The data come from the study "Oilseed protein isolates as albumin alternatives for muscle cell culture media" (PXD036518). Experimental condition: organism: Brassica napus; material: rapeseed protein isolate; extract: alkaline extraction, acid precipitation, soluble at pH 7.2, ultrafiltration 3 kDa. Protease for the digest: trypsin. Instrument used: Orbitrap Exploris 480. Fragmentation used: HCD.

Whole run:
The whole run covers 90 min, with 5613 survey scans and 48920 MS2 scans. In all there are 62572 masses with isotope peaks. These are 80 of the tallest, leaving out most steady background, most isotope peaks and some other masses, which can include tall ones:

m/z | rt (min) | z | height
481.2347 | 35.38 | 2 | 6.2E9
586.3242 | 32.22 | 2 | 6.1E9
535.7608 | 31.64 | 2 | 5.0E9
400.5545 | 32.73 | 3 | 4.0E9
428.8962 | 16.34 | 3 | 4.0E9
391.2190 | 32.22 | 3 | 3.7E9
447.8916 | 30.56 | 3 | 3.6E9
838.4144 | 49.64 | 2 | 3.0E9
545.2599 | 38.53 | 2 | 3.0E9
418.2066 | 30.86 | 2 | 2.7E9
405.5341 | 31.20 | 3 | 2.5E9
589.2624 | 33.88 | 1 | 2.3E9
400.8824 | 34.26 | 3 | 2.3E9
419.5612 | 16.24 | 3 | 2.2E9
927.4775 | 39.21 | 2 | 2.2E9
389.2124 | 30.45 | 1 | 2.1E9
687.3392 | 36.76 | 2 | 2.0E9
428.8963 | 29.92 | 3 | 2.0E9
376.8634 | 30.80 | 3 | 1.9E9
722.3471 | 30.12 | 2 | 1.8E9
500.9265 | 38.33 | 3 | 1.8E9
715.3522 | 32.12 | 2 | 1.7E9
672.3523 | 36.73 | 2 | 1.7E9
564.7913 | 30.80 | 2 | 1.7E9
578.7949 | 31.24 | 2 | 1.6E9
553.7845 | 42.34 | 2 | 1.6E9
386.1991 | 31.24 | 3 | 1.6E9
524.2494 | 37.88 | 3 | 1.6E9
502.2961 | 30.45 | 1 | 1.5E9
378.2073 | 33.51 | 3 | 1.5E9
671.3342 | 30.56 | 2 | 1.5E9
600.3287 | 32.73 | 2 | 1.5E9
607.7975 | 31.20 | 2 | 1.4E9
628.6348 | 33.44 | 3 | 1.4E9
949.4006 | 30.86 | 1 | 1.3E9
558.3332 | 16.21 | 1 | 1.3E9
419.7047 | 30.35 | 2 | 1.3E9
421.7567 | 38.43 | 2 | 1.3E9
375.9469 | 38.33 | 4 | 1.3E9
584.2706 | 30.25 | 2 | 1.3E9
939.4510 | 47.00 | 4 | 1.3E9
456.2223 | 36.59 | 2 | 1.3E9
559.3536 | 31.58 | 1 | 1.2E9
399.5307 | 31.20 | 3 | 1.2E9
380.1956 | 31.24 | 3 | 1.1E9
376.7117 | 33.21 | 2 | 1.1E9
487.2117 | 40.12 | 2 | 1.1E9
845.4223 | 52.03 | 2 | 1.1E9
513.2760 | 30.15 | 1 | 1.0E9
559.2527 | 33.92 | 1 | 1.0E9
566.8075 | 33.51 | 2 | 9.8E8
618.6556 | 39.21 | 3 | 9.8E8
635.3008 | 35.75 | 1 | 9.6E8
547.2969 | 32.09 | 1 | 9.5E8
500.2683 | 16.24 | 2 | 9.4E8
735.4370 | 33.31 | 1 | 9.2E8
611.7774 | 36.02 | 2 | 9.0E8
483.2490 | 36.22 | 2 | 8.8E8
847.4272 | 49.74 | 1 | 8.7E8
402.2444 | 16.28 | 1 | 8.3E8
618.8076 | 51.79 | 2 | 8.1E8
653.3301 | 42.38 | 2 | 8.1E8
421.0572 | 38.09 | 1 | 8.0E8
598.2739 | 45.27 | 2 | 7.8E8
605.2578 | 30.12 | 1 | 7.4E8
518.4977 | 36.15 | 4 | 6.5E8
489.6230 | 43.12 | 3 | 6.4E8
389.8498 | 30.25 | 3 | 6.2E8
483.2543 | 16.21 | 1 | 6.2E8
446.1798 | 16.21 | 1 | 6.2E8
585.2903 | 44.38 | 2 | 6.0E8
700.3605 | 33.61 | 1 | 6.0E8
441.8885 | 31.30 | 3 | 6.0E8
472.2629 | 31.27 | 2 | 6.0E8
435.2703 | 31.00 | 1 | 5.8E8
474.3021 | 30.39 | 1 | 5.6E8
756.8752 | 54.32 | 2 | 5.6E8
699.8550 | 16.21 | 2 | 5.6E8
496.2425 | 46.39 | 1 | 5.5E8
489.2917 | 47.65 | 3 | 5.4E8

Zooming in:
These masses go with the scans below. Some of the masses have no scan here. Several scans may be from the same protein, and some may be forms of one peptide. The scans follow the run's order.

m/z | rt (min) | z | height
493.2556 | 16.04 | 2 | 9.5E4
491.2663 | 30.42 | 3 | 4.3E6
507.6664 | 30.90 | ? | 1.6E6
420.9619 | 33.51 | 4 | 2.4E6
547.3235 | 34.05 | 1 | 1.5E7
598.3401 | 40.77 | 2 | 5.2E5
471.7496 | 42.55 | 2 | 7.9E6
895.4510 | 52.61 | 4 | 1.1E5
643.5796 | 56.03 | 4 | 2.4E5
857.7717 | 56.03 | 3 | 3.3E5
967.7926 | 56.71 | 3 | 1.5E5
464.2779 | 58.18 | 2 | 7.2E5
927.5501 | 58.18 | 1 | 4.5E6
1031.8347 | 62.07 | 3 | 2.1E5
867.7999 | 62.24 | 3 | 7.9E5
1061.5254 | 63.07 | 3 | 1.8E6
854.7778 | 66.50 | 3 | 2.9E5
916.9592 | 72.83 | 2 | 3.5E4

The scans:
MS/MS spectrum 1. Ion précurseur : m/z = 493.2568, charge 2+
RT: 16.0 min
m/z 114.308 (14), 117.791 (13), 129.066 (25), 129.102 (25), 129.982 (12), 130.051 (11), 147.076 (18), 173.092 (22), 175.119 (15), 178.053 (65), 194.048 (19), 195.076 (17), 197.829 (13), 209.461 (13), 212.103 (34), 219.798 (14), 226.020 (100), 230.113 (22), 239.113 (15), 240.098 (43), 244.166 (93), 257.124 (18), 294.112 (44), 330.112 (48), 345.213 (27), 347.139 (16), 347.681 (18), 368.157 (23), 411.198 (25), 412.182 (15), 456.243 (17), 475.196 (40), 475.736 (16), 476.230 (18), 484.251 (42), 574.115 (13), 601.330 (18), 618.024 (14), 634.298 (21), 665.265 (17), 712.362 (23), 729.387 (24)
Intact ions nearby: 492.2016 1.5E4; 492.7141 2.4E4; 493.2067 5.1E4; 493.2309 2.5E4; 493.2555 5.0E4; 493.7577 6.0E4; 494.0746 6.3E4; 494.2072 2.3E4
Potential peptides: {"QQQQQTPK": 0.75, "another sequence or form": 0.25}
From: BnaCnng02600D protein (BnaCnng02600D, A0A078FBI2), if the peptide is right
Explained peaks:
  129.102 y1-H2O
  239.113 b2-H2O
  240.098 b2-NH3
  244.166 y2
  257.124 b2
  345.213 y3
  368.157 b3-NH3
  456.243 y4-NH3
  484.251 parent-H2O 2+
  601.330 y5
  712.362 y6-NH3
  729.387 y6

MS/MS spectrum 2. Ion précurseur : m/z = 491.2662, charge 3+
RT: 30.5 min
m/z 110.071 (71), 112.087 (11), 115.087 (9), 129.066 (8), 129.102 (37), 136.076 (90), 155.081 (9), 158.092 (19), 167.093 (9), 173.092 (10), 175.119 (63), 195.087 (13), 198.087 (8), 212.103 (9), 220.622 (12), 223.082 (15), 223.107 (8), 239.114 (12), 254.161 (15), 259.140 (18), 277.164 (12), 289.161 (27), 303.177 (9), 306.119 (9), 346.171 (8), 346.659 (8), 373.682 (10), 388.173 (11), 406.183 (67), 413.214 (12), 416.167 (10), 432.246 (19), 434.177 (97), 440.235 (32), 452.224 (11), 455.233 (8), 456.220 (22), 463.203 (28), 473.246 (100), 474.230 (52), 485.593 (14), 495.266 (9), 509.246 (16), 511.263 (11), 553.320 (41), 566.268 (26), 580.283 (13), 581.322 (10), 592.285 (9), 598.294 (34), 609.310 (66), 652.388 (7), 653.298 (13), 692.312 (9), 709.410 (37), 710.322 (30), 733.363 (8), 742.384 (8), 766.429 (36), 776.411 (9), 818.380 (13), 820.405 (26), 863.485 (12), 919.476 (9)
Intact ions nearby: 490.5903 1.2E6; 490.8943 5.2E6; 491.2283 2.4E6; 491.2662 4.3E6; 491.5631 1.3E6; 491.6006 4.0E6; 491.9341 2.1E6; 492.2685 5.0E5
Potential peptides: {"RPPGSNPGGVLHQR": 0.99}
From: hypothetical protein (DARMORV10_A01P06450.1, A0A816R5J4)
Explained peaks:
  110.071 Imm-H
  112.087 Imm-R-NH3
  158.092 y1-NH3
  175.119 y1
  212.103 PGG internal
  220.622 y3 2+
  254.161 b2
  277.164 y4 2+
  303.177 y2
  373.682 b8-NH3 2+
  432.246 y8 2+
  440.235 y3
  485.593 parent-NH3 3+
  495.266 b5
  553.320 y4
  592.285 b6-NH3
  609.310 b6
  652.388 y5
  709.410 y6
  766.429 y7
  820.405 b9
  863.485 y8
  919.476 b10

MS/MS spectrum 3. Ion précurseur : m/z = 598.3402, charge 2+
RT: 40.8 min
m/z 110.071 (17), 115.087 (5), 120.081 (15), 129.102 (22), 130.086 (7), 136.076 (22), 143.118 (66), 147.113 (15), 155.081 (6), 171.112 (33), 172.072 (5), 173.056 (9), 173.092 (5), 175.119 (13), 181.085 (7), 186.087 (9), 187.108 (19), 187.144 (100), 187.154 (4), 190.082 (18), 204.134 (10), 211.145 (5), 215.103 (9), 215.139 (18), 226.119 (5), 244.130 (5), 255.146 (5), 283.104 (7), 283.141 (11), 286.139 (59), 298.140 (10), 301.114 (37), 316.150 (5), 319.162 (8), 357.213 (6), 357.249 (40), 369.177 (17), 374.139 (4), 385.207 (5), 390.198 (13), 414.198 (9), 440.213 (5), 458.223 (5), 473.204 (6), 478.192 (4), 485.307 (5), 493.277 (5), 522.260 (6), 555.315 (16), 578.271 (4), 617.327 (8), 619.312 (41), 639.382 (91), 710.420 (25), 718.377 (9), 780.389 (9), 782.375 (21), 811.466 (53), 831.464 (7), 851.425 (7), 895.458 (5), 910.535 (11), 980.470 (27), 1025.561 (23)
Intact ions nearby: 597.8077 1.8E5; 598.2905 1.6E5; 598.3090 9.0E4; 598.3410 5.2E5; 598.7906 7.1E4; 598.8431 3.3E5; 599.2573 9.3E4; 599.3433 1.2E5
Potential peptides: {"AVDVTAPGGAPLK": 0.99}
From: hypothetical protein (DARMORV10_A03P64010.1, A0A816WH32)
Explained peaks:
  129.102 y1-H2O
  130.086 y1-NH3
  143.118 a2
  147.113 y1
  155.081 PG internal
  171.112 b2
  173.092 TA internal
  186.087 GGA internal
  187.108 VD-CO internal
  211.145 PL internal
  215.103 VD internal
  226.119 APG internal
  283.141 APGG internal
  286.139 b3
  298.140 DVT-H2O internal
  316.150 DVT internal
  357.213 a4
  357.249 y3
  385.207 b4
  485.307 y5
  493.277 PGGAPL internal
  639.382 y7
  710.420 y8
  811.466 y9
  910.535 y10
  1025.561 y11
Probably mixed in: TIEAYNIADGK, 2+, precursor 597.81. Ions: y2 204.134, b2 215.139, y3 319.162, y4 390.198, y6 617.327, y7 780.389, y8 851.425, y9 980.470

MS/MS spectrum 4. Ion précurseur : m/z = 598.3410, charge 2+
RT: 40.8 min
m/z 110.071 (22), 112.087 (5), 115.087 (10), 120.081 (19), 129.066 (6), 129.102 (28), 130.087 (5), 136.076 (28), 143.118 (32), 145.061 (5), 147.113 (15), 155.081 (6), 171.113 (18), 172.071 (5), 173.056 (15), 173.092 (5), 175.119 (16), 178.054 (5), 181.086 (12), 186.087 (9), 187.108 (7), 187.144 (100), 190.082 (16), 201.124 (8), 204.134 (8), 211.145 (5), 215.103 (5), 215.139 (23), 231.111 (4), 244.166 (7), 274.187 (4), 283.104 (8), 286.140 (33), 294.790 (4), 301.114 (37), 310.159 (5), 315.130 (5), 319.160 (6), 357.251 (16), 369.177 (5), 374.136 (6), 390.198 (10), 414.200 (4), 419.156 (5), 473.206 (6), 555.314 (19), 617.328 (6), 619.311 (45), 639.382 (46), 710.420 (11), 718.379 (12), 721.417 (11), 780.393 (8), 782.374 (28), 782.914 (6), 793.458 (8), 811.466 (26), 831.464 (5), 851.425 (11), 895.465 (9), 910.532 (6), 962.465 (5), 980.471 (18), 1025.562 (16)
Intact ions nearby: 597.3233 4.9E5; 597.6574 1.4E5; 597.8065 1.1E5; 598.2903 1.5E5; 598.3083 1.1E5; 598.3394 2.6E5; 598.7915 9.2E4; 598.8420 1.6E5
Same precursor as scan 3 and at about the same time. Shared peaks include that scan's b3, y1, y3, y7, y8, y9, y10 and y11.
Potential peptides: {"AVDVTAPGGAPLK": 0.90}
From: hypothetical protein (DARMORV10_A03P64010.1, A0A816WH32)
Explained peaks:
  129.102 y1-H2O
  130.087 y1-NH3
  143.118 a2
  147.113 y1
  171.113 b2
  186.087 GGA internal
  286.140 b3
  357.251 y3
  639.382 y7
  710.420 y8
  793.458 y9-H2O
  811.466 y9
  910.532 y10
  1025.562 y11
Probably mixed in: TIEAYNIADGK, 2+, precursor 597.81. Ions: y2 204.134, b2 215.139, y3 319.160, y4 390.198, y6 617.328, y7 780.393, y8 851.425, y9 980.471

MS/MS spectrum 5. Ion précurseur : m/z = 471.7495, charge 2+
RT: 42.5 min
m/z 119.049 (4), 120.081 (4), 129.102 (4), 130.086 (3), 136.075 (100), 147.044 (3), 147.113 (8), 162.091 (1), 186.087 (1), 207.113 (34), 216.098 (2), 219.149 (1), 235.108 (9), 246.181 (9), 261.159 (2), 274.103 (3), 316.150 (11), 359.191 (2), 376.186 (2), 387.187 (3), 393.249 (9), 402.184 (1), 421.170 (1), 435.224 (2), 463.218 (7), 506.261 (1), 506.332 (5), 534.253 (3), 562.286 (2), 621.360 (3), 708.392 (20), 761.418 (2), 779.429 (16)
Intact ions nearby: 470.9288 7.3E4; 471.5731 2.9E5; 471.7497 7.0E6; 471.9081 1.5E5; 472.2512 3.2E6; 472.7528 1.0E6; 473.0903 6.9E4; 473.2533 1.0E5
Potential peptides: {"YASDIFVK": 0.99}
From: superoxide dismutase (HID58_082367, A0ABQ7YAF3)
Explained peaks:
  120.081 Imm-F
  129.102 y1-H2O
  130.086 y1-NH3
  136.075 Imm-Y
  147.113 y1
  207.113 a2
  235.108 b2
  246.181 y2
  261.159 IF internal
  274.103 ASD internal
  316.150 SDI internal
  376.186 DIF internal
  387.187 ASDI internal
  393.249 y3
  463.218 SDIF internal
  506.332 y4
  621.360 y5
  708.392 y6
  761.418 y7-H2O
  779.429 y7

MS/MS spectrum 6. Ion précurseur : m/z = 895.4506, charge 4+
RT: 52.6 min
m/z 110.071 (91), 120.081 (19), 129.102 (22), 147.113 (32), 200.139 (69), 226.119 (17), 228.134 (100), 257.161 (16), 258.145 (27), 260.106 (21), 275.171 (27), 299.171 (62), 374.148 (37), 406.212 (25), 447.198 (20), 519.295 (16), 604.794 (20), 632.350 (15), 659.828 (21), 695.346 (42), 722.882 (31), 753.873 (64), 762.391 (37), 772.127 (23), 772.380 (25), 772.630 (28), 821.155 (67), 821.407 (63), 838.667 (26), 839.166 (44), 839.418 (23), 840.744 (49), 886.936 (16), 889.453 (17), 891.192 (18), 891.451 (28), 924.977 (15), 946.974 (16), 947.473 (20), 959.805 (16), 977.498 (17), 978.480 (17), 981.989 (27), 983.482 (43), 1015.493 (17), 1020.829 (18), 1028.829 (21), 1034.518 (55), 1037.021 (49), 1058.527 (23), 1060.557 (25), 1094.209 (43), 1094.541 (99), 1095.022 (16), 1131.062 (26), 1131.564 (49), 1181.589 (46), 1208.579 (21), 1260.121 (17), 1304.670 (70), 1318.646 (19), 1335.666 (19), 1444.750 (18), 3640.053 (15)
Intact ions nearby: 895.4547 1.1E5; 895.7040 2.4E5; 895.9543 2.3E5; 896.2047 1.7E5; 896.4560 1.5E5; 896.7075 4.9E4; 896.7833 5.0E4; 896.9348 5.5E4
Potential peptides: {"NLAPVHEGGGKPPHDPLSSAIDAHFGSLEELMQK": 0.90}
From: superoxide dismutase (HID58_082367, A0ABQ7YAF3)
Explained peaks:
  110.071 Imm-H
  120.081 Imm-F
  129.102 y1-H2O
  147.113 y1
  200.139 a2
  228.134 b2
  257.161 y2-H2O
  258.145 y2-NH3
  260.106 MQ internal
  275.171 y2
  299.171 b3
  406.212 y3
  447.198 PPHD internal
  519.295 y4
  632.350 b6
  659.828 y11 2+
  695.346 y12 2+
  753.873 b15 2+
  838.667 y32 4+
  891.192 parent-NH3 4+
  891.451 parent-NH3 4+ iso1
  977.498 y8
  1020.829 b30 3+
  1028.829 y29 3+
  1034.518 y9
  1037.021 y19 2+
  1058.527 b31 3+
  1060.557 b11
  1094.209 y31 3+
  1094.541 y20 2+
  1131.062 b23 2+
  1131.564 b23 2+ iso1
  1181.589 y10
  1260.121 y23 2+
  1318.646 y11

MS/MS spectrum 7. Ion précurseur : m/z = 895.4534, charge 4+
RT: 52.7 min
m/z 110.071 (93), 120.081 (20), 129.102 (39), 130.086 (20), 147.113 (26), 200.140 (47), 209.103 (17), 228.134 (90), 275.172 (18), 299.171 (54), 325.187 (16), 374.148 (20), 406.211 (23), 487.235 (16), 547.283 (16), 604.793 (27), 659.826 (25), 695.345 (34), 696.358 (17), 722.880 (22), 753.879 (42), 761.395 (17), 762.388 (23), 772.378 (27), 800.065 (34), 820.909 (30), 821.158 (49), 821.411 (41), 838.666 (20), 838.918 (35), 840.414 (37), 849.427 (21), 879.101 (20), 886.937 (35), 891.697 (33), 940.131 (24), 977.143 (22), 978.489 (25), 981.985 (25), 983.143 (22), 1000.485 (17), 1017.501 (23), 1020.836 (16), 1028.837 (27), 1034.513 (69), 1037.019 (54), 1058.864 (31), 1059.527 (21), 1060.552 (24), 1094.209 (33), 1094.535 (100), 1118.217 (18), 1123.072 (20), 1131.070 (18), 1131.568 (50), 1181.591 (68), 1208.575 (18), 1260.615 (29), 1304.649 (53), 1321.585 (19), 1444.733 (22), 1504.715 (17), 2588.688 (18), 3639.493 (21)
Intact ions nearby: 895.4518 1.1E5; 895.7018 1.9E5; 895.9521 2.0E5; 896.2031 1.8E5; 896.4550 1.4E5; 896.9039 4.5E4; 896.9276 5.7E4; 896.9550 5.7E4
The same precursor as scan 6 and at about the same time. The peaks in common include scan 6's y10, y11 2+, y12 2+, y19 2+, y20 2+, y29 3+, y31 3+ and y32 4+.
Potential peptides: {"NLAPVHEGGGKPPHDPLSSAIDAHFGSLEELMQK": 0.90}
From: superoxide dismutase (HID58_082367, A0ABQ7YAF3)
Explained peaks:
  110.071 Imm-H
  120.081 Imm-F
  129.102 y1-H2O
  130.086 y1-NH3
  147.113 y1
  200.140 a2
  209.103 AH internal
  228.134 b2
  275.172 y2
  299.171 b3
  406.211 y3
  659.826 y11 2+
  695.345 y12 2+
  696.358 b14 2+
  753.879 b15 2+
  761.395 b7
  800.065 b24 3+
  820.909 y31 4+
  821.158 y31 4+ iso1
  821.411 y31 4+ iso2
  838.666 y32 4+
  838.918 y32 4+ iso1
  840.414 y23 3+
  940.131 y27 3+
  983.143 y28 3+
  1017.501 y9-NH3
  1020.836 b30 3+
  1028.837 y29 3+
  1034.513 y9
  1037.019 y19 2+
  1060.552 b11
  1094.209 y31 3+
  1094.535 y20 2+
  1131.070 b23 2+
  1181.591 y10
  1504.715 y13

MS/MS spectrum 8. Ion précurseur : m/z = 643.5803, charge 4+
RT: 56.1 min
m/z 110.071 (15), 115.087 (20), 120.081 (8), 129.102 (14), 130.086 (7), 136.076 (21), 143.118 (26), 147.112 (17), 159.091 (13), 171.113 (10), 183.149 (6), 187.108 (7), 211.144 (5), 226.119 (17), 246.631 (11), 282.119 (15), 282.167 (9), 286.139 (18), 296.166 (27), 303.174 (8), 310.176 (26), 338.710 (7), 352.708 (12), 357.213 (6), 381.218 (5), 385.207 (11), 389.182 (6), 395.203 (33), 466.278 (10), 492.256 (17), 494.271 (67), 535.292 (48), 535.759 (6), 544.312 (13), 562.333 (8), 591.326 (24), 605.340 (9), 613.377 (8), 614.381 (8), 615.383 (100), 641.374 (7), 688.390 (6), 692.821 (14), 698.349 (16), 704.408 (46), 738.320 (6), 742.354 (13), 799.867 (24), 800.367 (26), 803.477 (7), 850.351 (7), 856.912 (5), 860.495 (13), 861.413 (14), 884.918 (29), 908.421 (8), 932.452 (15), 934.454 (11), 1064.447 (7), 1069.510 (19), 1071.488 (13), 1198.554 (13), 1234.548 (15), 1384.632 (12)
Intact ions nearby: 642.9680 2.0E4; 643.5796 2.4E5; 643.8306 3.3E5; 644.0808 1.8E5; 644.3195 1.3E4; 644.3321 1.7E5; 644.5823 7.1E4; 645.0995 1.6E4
Potential peptides: {"GSHLVPLVGIDVWEHAYYPQYK": 0.99}
From: superoxide dismutase (HID58_082367, A0ABQ7YAF3)
Explained peaks:
  110.071 Imm-H
  129.102 y1-H2O
  130.086 y1-NH3
  136.076 Imm-Y
  143.118 GI-CO internal
  147.112 y1
  159.091 Imm-W
  171.113 GI internal
  183.149 PL-CO internal
  211.144 PL internal
  226.119 PQ internal
  282.119 b3
  286.139 GID internal
  296.166 b6 2+
  310.176 y2
  352.708 b7 2+
  385.207 VGID internal
  389.182 YPQ internal
  395.203 b4
  466.278 a5
  494.271 b5
  535.292 y4
  591.326 b6
  692.821 y10 2+
  698.349 y5
  704.408 b7
  742.354 y11 2+
  799.867 y12 2+
  800.367 y12 2+ iso1
  803.477 b8
  860.495 b9
  861.413 y6
  884.918 y14 2+
  932.452 y7
  934.454 y15 2+
  1069.510 y8
  1198.554 y9
  1384.632 y10

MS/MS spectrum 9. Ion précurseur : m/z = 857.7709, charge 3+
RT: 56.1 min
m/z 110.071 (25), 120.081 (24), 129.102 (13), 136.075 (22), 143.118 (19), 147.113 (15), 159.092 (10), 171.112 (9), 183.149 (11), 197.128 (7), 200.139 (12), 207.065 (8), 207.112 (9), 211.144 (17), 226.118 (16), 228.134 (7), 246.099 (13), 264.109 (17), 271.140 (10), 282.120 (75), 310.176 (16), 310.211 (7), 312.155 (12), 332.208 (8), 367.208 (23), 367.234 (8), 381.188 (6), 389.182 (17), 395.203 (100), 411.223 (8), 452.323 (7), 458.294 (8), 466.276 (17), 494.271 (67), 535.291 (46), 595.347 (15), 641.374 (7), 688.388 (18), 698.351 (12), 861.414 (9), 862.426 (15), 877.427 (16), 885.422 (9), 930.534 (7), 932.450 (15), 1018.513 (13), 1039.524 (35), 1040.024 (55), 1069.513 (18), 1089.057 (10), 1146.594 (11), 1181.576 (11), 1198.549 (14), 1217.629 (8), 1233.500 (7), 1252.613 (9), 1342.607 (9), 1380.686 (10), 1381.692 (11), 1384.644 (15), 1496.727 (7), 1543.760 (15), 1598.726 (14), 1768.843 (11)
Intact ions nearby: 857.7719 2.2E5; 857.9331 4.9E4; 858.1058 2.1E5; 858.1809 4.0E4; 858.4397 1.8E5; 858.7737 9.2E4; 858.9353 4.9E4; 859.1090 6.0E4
Same neutral mass as scan 8, in a different charge state and at about the same time. Recurring here: that scan's y2, y4, y5, y6, y7, y8, y9 and y10.
Potential peptides: {"GSHLVPLVGIDVWEHAYYPQYK": 0.99}
From: superoxide dismutase (HID58_082367, A0ABQ7YAF3)
Explained peaks:
  110.071 Imm-H
  129.102 y1-H2O
  136.075 Imm-Y
  143.118 GI-CO internal
  147.113 y1
  159.092 Imm-W
  171.112 GI internal
  183.149 PL-CO internal
  197.128 VP internal
  211.144 PL internal
  226.118 PQ internal
  264.109 b3-H2O
  282.120 b3
  310.176 y2
  310.211 LVP internal
  367.208 a4
  367.234 PLVG internal
  389.182 YPQ internal
  395.203 b4
  466.276 a5
  494.271 b5
  535.291 y4
  595.347 PLVGID internal
  698.351 y5
  861.414 y6
  932.450 y7
  1039.524 y17 2+
  1040.024 y17 2+ iso1
  1069.513 y8
  1089.057 y18 2+
  1198.549 y9
  1384.644 y10
  1598.726 y12
  1768.843 y14

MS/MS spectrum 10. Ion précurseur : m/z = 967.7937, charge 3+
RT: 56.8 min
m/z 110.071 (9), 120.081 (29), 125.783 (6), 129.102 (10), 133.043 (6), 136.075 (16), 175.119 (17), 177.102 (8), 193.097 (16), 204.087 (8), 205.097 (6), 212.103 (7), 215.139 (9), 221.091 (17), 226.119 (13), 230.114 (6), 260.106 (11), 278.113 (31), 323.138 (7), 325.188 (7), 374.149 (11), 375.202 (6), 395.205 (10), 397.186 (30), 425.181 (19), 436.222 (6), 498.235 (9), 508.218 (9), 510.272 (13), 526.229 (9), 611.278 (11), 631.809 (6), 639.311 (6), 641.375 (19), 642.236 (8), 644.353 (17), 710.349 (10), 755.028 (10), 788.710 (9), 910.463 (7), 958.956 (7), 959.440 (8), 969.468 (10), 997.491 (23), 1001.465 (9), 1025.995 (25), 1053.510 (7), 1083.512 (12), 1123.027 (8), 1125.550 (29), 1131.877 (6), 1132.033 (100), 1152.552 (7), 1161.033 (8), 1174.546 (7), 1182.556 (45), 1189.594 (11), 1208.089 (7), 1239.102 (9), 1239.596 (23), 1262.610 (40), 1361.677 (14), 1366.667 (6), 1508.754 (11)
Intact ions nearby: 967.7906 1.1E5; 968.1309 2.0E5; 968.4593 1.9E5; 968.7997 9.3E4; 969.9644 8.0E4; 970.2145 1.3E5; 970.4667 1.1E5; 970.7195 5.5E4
Potential peptides: {"GYGFITPDGGGEELFVHQSSIVSEGYR": 0.99}
From: hypothetical protein (DARMORV10_A03P64010.1, A0A816WH32)
Explained peaks:
  110.071 Imm-H
  120.081 Imm-F
  136.075 Imm-Y
  175.119 y1
  177.102 GF-CO internal
  193.097 a2
  205.097 GF internal
  215.139 IT internal
  221.091 b2
  278.113 b3
  395.205 y3
  397.186 a4
  425.181 b4
  611.278 y5
  631.809 y11 2+
  639.311 b6
  710.349 y6
  910.463 y8
  997.491 y9
  1025.995 y19 2+
  1083.512 y20 2+
  1123.027 y21-H2O 2+
  1125.550 y10
  1132.033 y21 2+
  1182.556 y22 2+
  1239.102 y23 2+
  1239.596 y23 2+ iso1
  1262.610 y11
  1361.677 y12
  1508.754 y13

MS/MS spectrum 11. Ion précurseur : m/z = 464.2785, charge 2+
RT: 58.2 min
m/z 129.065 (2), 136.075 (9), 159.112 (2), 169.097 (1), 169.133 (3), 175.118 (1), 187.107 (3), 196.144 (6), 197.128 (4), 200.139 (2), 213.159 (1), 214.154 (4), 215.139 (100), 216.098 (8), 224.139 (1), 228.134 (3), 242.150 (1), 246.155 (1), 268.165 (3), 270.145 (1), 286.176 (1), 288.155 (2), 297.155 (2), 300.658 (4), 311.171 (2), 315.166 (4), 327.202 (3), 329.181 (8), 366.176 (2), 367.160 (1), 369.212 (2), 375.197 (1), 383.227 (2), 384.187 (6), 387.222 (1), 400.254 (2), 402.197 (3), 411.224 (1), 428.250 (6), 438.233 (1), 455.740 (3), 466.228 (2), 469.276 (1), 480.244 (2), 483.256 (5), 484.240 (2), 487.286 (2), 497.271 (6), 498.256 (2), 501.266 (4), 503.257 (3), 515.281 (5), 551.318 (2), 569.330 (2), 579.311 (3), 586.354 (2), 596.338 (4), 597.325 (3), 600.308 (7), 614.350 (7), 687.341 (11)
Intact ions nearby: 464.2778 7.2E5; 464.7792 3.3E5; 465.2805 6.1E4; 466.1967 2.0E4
Potential peptides: {"VSVTNIVPV": 0.99}
From: hypothetical protein (DARMORV10_C09P06480.1, A0A816IYR8)
Explained peaks:
  159.112 a2
  169.097 b2-H2O
  187.107 b2
  197.128 y2-H2O
  200.139 NI-CO internal
  213.159 IV internal
  215.139 y2
  216.098 TN internal
  228.134 NI internal
  268.165 b3-H2O
  270.145 SVT-H2O internal
  286.176 b3
  288.155 SVT internal
  297.155 VTN-H2O internal
  311.171 TNI-H2O internal
  315.166 VTN internal
  327.202 NIV internal
  329.181 TNI internal
  369.212 b4-H2O
  387.222 b4
  402.197 SVTN internal
  428.250 VTNI internal
  483.256 b5-H2O
  484.240 b5-NH3
  501.266 b5
  586.354 a6
  596.338 b6-H2O
  597.325 b6-NH3
  614.350 b6

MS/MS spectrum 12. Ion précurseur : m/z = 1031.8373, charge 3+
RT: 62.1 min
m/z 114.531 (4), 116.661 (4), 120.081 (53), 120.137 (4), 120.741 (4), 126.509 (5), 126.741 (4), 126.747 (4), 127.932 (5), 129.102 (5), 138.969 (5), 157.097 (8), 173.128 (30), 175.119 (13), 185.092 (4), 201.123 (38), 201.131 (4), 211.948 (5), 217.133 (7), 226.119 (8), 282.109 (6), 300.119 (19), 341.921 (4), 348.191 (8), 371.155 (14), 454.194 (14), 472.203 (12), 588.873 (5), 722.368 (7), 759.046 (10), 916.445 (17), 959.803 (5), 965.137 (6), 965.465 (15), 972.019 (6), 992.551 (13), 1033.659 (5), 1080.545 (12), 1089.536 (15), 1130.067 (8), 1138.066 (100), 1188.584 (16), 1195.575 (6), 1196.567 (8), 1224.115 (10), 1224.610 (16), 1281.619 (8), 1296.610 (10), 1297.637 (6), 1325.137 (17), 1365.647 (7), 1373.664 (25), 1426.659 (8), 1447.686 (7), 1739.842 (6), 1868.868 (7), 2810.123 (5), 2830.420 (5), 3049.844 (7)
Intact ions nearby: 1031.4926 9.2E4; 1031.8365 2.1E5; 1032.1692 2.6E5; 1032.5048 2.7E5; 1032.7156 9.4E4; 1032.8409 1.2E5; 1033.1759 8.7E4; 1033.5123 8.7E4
Potential peptides: {"SIFPSDATPPLVEADKETDESNYLLWR": 0.99}
From: CAF17 C-terminal domain-containing protein (HID58_052911, A0ABQ8ADV2)
Explained peaks:
  120.081 Imm-F
  157.097 PS-CO internal
  173.128 a2
  175.119 y1
  185.092 PS internal
  201.123 b2
  282.109 PSD-H2O internal
  300.119 PSD internal
  348.191 b3
  371.155 PSDA internal
  472.203 PSDAT internal
  916.445 b9
  965.137 y25 3+
  965.465 y25 3+ iso1
  1080.545 y8
  1089.536 y18 2+
  1138.066 y19 2+
  1188.584 y20 2+
  1195.575 y9
  1224.115 y21 2+
  1224.610 y21 2+ iso1
  1281.619 y22 2+
  1296.610 y10
  1325.137 y23 2+
  1373.664 y24 2+
  1739.842 y14
  1868.868 y15

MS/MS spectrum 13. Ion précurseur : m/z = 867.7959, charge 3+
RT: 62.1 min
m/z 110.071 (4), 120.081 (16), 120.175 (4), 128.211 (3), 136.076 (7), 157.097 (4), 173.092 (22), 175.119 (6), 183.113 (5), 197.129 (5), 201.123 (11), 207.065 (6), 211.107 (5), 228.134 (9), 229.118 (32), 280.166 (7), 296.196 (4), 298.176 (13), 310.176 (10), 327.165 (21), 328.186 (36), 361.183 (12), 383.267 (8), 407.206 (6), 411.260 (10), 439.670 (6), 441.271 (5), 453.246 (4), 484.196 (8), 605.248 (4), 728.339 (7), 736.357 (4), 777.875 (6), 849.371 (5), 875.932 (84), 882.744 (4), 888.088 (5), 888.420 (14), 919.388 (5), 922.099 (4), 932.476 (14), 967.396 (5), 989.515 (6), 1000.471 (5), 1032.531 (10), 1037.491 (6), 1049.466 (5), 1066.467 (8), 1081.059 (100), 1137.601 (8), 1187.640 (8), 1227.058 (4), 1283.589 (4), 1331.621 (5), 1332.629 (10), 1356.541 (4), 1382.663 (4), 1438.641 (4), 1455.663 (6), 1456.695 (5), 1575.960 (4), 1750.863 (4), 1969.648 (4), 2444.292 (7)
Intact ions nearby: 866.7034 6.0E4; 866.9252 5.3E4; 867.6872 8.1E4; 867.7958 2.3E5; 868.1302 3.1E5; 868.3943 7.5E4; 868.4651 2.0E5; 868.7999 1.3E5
Potential peptides: {"EVVLPSLIPVVPEPELEREDGER": 0.99}
From: Protein transport protein SEC23 (HID58_036196, A0ABQ8C721)
Explained peaks:
  175.119 y1
  197.129 PV internal
  201.123 a2
  211.107 b2-H2O
  229.118 b2
  280.166 LPS-H2O internal
  296.196 PVV internal
  298.176 LPS internal
  310.176 b3-H2O
  328.186 b3
  361.183 y3
  411.260 LPSL internal
  441.271 b4
  605.248 y5
  728.339 y12 2+
  777.875 y13 2+
  875.932 y15 2+
  932.476 y16 2+
  1032.531 y18 2+
  1081.059 y19 2+
  1137.601 y20 2+
  1438.641 y12-NH3
  1455.663 y12
  1750.863 y15

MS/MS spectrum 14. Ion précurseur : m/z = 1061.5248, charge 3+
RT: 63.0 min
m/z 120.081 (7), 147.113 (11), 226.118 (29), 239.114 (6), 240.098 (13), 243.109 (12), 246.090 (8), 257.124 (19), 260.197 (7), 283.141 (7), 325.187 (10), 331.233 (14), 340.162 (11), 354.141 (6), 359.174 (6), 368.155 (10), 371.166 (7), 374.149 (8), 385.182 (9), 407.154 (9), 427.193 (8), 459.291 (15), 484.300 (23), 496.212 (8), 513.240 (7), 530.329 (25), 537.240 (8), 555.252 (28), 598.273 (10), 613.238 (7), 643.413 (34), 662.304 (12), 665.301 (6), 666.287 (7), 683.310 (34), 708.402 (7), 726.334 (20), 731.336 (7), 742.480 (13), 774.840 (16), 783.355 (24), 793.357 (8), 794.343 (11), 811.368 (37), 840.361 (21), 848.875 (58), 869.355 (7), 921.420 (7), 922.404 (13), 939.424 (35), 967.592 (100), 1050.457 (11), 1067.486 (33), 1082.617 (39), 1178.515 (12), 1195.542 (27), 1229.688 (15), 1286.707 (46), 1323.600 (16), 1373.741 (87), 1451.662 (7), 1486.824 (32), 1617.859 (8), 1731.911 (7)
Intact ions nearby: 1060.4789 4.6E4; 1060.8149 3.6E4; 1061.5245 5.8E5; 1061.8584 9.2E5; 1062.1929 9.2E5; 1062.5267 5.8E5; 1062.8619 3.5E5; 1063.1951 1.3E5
Potential peptides: no peptide assigned

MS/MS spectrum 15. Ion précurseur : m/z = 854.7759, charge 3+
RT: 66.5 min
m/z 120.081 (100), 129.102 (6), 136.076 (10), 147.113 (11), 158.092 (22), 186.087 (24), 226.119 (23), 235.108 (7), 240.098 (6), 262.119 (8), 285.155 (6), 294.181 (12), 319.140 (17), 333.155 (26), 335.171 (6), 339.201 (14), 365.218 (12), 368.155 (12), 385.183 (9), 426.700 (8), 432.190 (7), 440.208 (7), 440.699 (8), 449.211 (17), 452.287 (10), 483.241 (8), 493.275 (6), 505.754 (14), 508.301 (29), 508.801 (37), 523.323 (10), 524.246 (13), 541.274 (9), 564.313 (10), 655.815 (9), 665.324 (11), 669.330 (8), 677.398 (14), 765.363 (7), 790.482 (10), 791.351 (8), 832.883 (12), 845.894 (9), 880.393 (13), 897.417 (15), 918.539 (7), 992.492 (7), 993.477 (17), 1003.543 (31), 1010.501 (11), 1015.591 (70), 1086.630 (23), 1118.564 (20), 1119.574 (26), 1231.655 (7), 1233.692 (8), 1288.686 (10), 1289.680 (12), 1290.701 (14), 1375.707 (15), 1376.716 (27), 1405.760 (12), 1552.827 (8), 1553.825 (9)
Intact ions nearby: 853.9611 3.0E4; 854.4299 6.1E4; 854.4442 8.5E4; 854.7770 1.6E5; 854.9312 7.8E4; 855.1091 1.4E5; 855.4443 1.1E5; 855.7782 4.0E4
Potential peptides: {"GAILPGSDADIIILNPNSSFEMSAK with an M+2 precursor": 0.45, "NNQKVRVSAETRPTHLSSFDFK with an M+1 precursor": 0.15, "another sequence or form": 0.40}
From: dihydropyrimidinase (LOC100802353, I1JIW1, Glycine max), if the peptide is right
Explained peaks (best match):
  120.081 Imm-F
  129.102 y1-H2O
  147.113 y1
  452.287 b5
  897.417 b10
  992.492 b11-H2O
  1010.501 b11

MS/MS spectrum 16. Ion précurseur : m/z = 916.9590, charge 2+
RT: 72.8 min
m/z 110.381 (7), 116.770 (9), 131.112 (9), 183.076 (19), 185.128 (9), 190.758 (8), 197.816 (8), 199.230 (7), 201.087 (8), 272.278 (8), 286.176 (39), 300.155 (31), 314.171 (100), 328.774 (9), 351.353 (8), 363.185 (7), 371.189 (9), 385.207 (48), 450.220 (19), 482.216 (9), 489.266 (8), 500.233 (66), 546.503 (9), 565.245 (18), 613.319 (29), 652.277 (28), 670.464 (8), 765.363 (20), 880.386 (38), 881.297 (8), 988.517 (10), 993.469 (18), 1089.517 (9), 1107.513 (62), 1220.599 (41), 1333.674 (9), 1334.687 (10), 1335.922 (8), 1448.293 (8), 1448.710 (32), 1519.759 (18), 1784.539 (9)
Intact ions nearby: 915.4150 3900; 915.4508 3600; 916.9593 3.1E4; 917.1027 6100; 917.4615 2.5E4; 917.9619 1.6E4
Potential peptides: {"[+42.0106]-SALADLINLDLSDSSEK": 0.99}
From: Glutamine synthetase (HID58_004467, A0ABQ8E5U6)
Explained peaks:
  183.076 b2-H2O
  185.128 AL internal
  201.087 b2
  286.176 a3
  300.155 LAD internal
  314.171 b3
  363.185 y3
  371.189 ALAD internal
  385.207 b4
  450.220 y4
  500.233 b5
  565.245 y5
  613.319 b6
  652.277 y6
  765.363 y7
  880.386 y8
  993.469 y9
  1107.513 y10
  1220.599 y11
  1333.674 y12
  1334.687 y12 iso1
  1448.710 y13
  1519.759 y14

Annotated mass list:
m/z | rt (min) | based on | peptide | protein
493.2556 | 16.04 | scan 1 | QQQQQTPK (uncertain) | BnaCnng02600D protein (A0A078FBI2), if the peptide is right
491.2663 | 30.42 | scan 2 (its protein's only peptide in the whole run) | RPPGSNPGGVLHQR | hypothetical protein (A0A816R5J4) (rests on one peptide)
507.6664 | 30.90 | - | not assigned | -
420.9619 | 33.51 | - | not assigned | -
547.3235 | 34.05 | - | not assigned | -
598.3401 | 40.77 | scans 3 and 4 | AVDVTAPGGAPLK | hypothetical protein (A0A816WH32)
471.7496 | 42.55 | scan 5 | YASDIFVK | superoxide dismutase (A0ABQ7YAF3)
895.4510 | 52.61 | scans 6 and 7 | NLAPVHEGGGKPPHDPLSSAIDAHFGSLEELMQK | superoxide dismutase (A0ABQ7YAF3)
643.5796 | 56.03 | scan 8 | GSHLVPLVGIDVWEHAYYPQYK | superoxide dismutase (A0ABQ7YAF3)
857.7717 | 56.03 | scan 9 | GSHLVPLVGIDVWEHAYYPQYK | superoxide dismutase (A0ABQ7YAF3)
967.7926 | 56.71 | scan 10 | GYGFITPDGGGEELFVHQSSIVSEGYR | hypothetical protein (A0A816WH32)
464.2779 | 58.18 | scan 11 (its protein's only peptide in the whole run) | VSVTNIVPV | hypothetical protein (A0A816IYR8) (rests on one peptide)
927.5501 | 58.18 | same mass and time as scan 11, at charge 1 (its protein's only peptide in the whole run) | VSVTNIVPV | hypothetical protein (A0A816IYR8) (rests on one peptide)
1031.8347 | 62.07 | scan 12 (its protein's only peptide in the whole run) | SIFPSDATPPLVEADKETDESNYLLWR | CAF17 C-terminal domain-containing protein (A0ABQ8ADV2) (rests on one peptide)
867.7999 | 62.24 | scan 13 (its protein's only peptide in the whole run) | EVVLPSLIPVVPEPELEREDGER | Protein transport protein SEC23 (A0ABQ8C721) (rests on one peptide)
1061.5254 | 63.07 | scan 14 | not assigned | -
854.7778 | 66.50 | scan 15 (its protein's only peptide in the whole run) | GAILPGSDADIIILNPNSSFEMSAK with an M+2 precursor (only a guess) | dihydropyrimidinase (I1JIW1), if the peptide is right (rests on one peptide)
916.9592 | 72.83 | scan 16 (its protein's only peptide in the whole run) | [+42.0106]-SALADLINLDLSDSSEK | Glutamine synthetase (A0ABQ8E5U6) (rests on one peptide)

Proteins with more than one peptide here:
- Scans 3, 4 and 10: 2 peptides of hypothetical protein (DARMORV10_A03P64010.1, A0A816WH32). These scans cover residues 23-49 and 71-83 of its 258 residues.
- Scans 5, 6, 7, 8 and 9: 3 peptides of superoxide dismutase (HID58_082367, A0ABQ7YAF3). These scans cover residues 149-182, 203-224 and 242-249 of its 390 residues.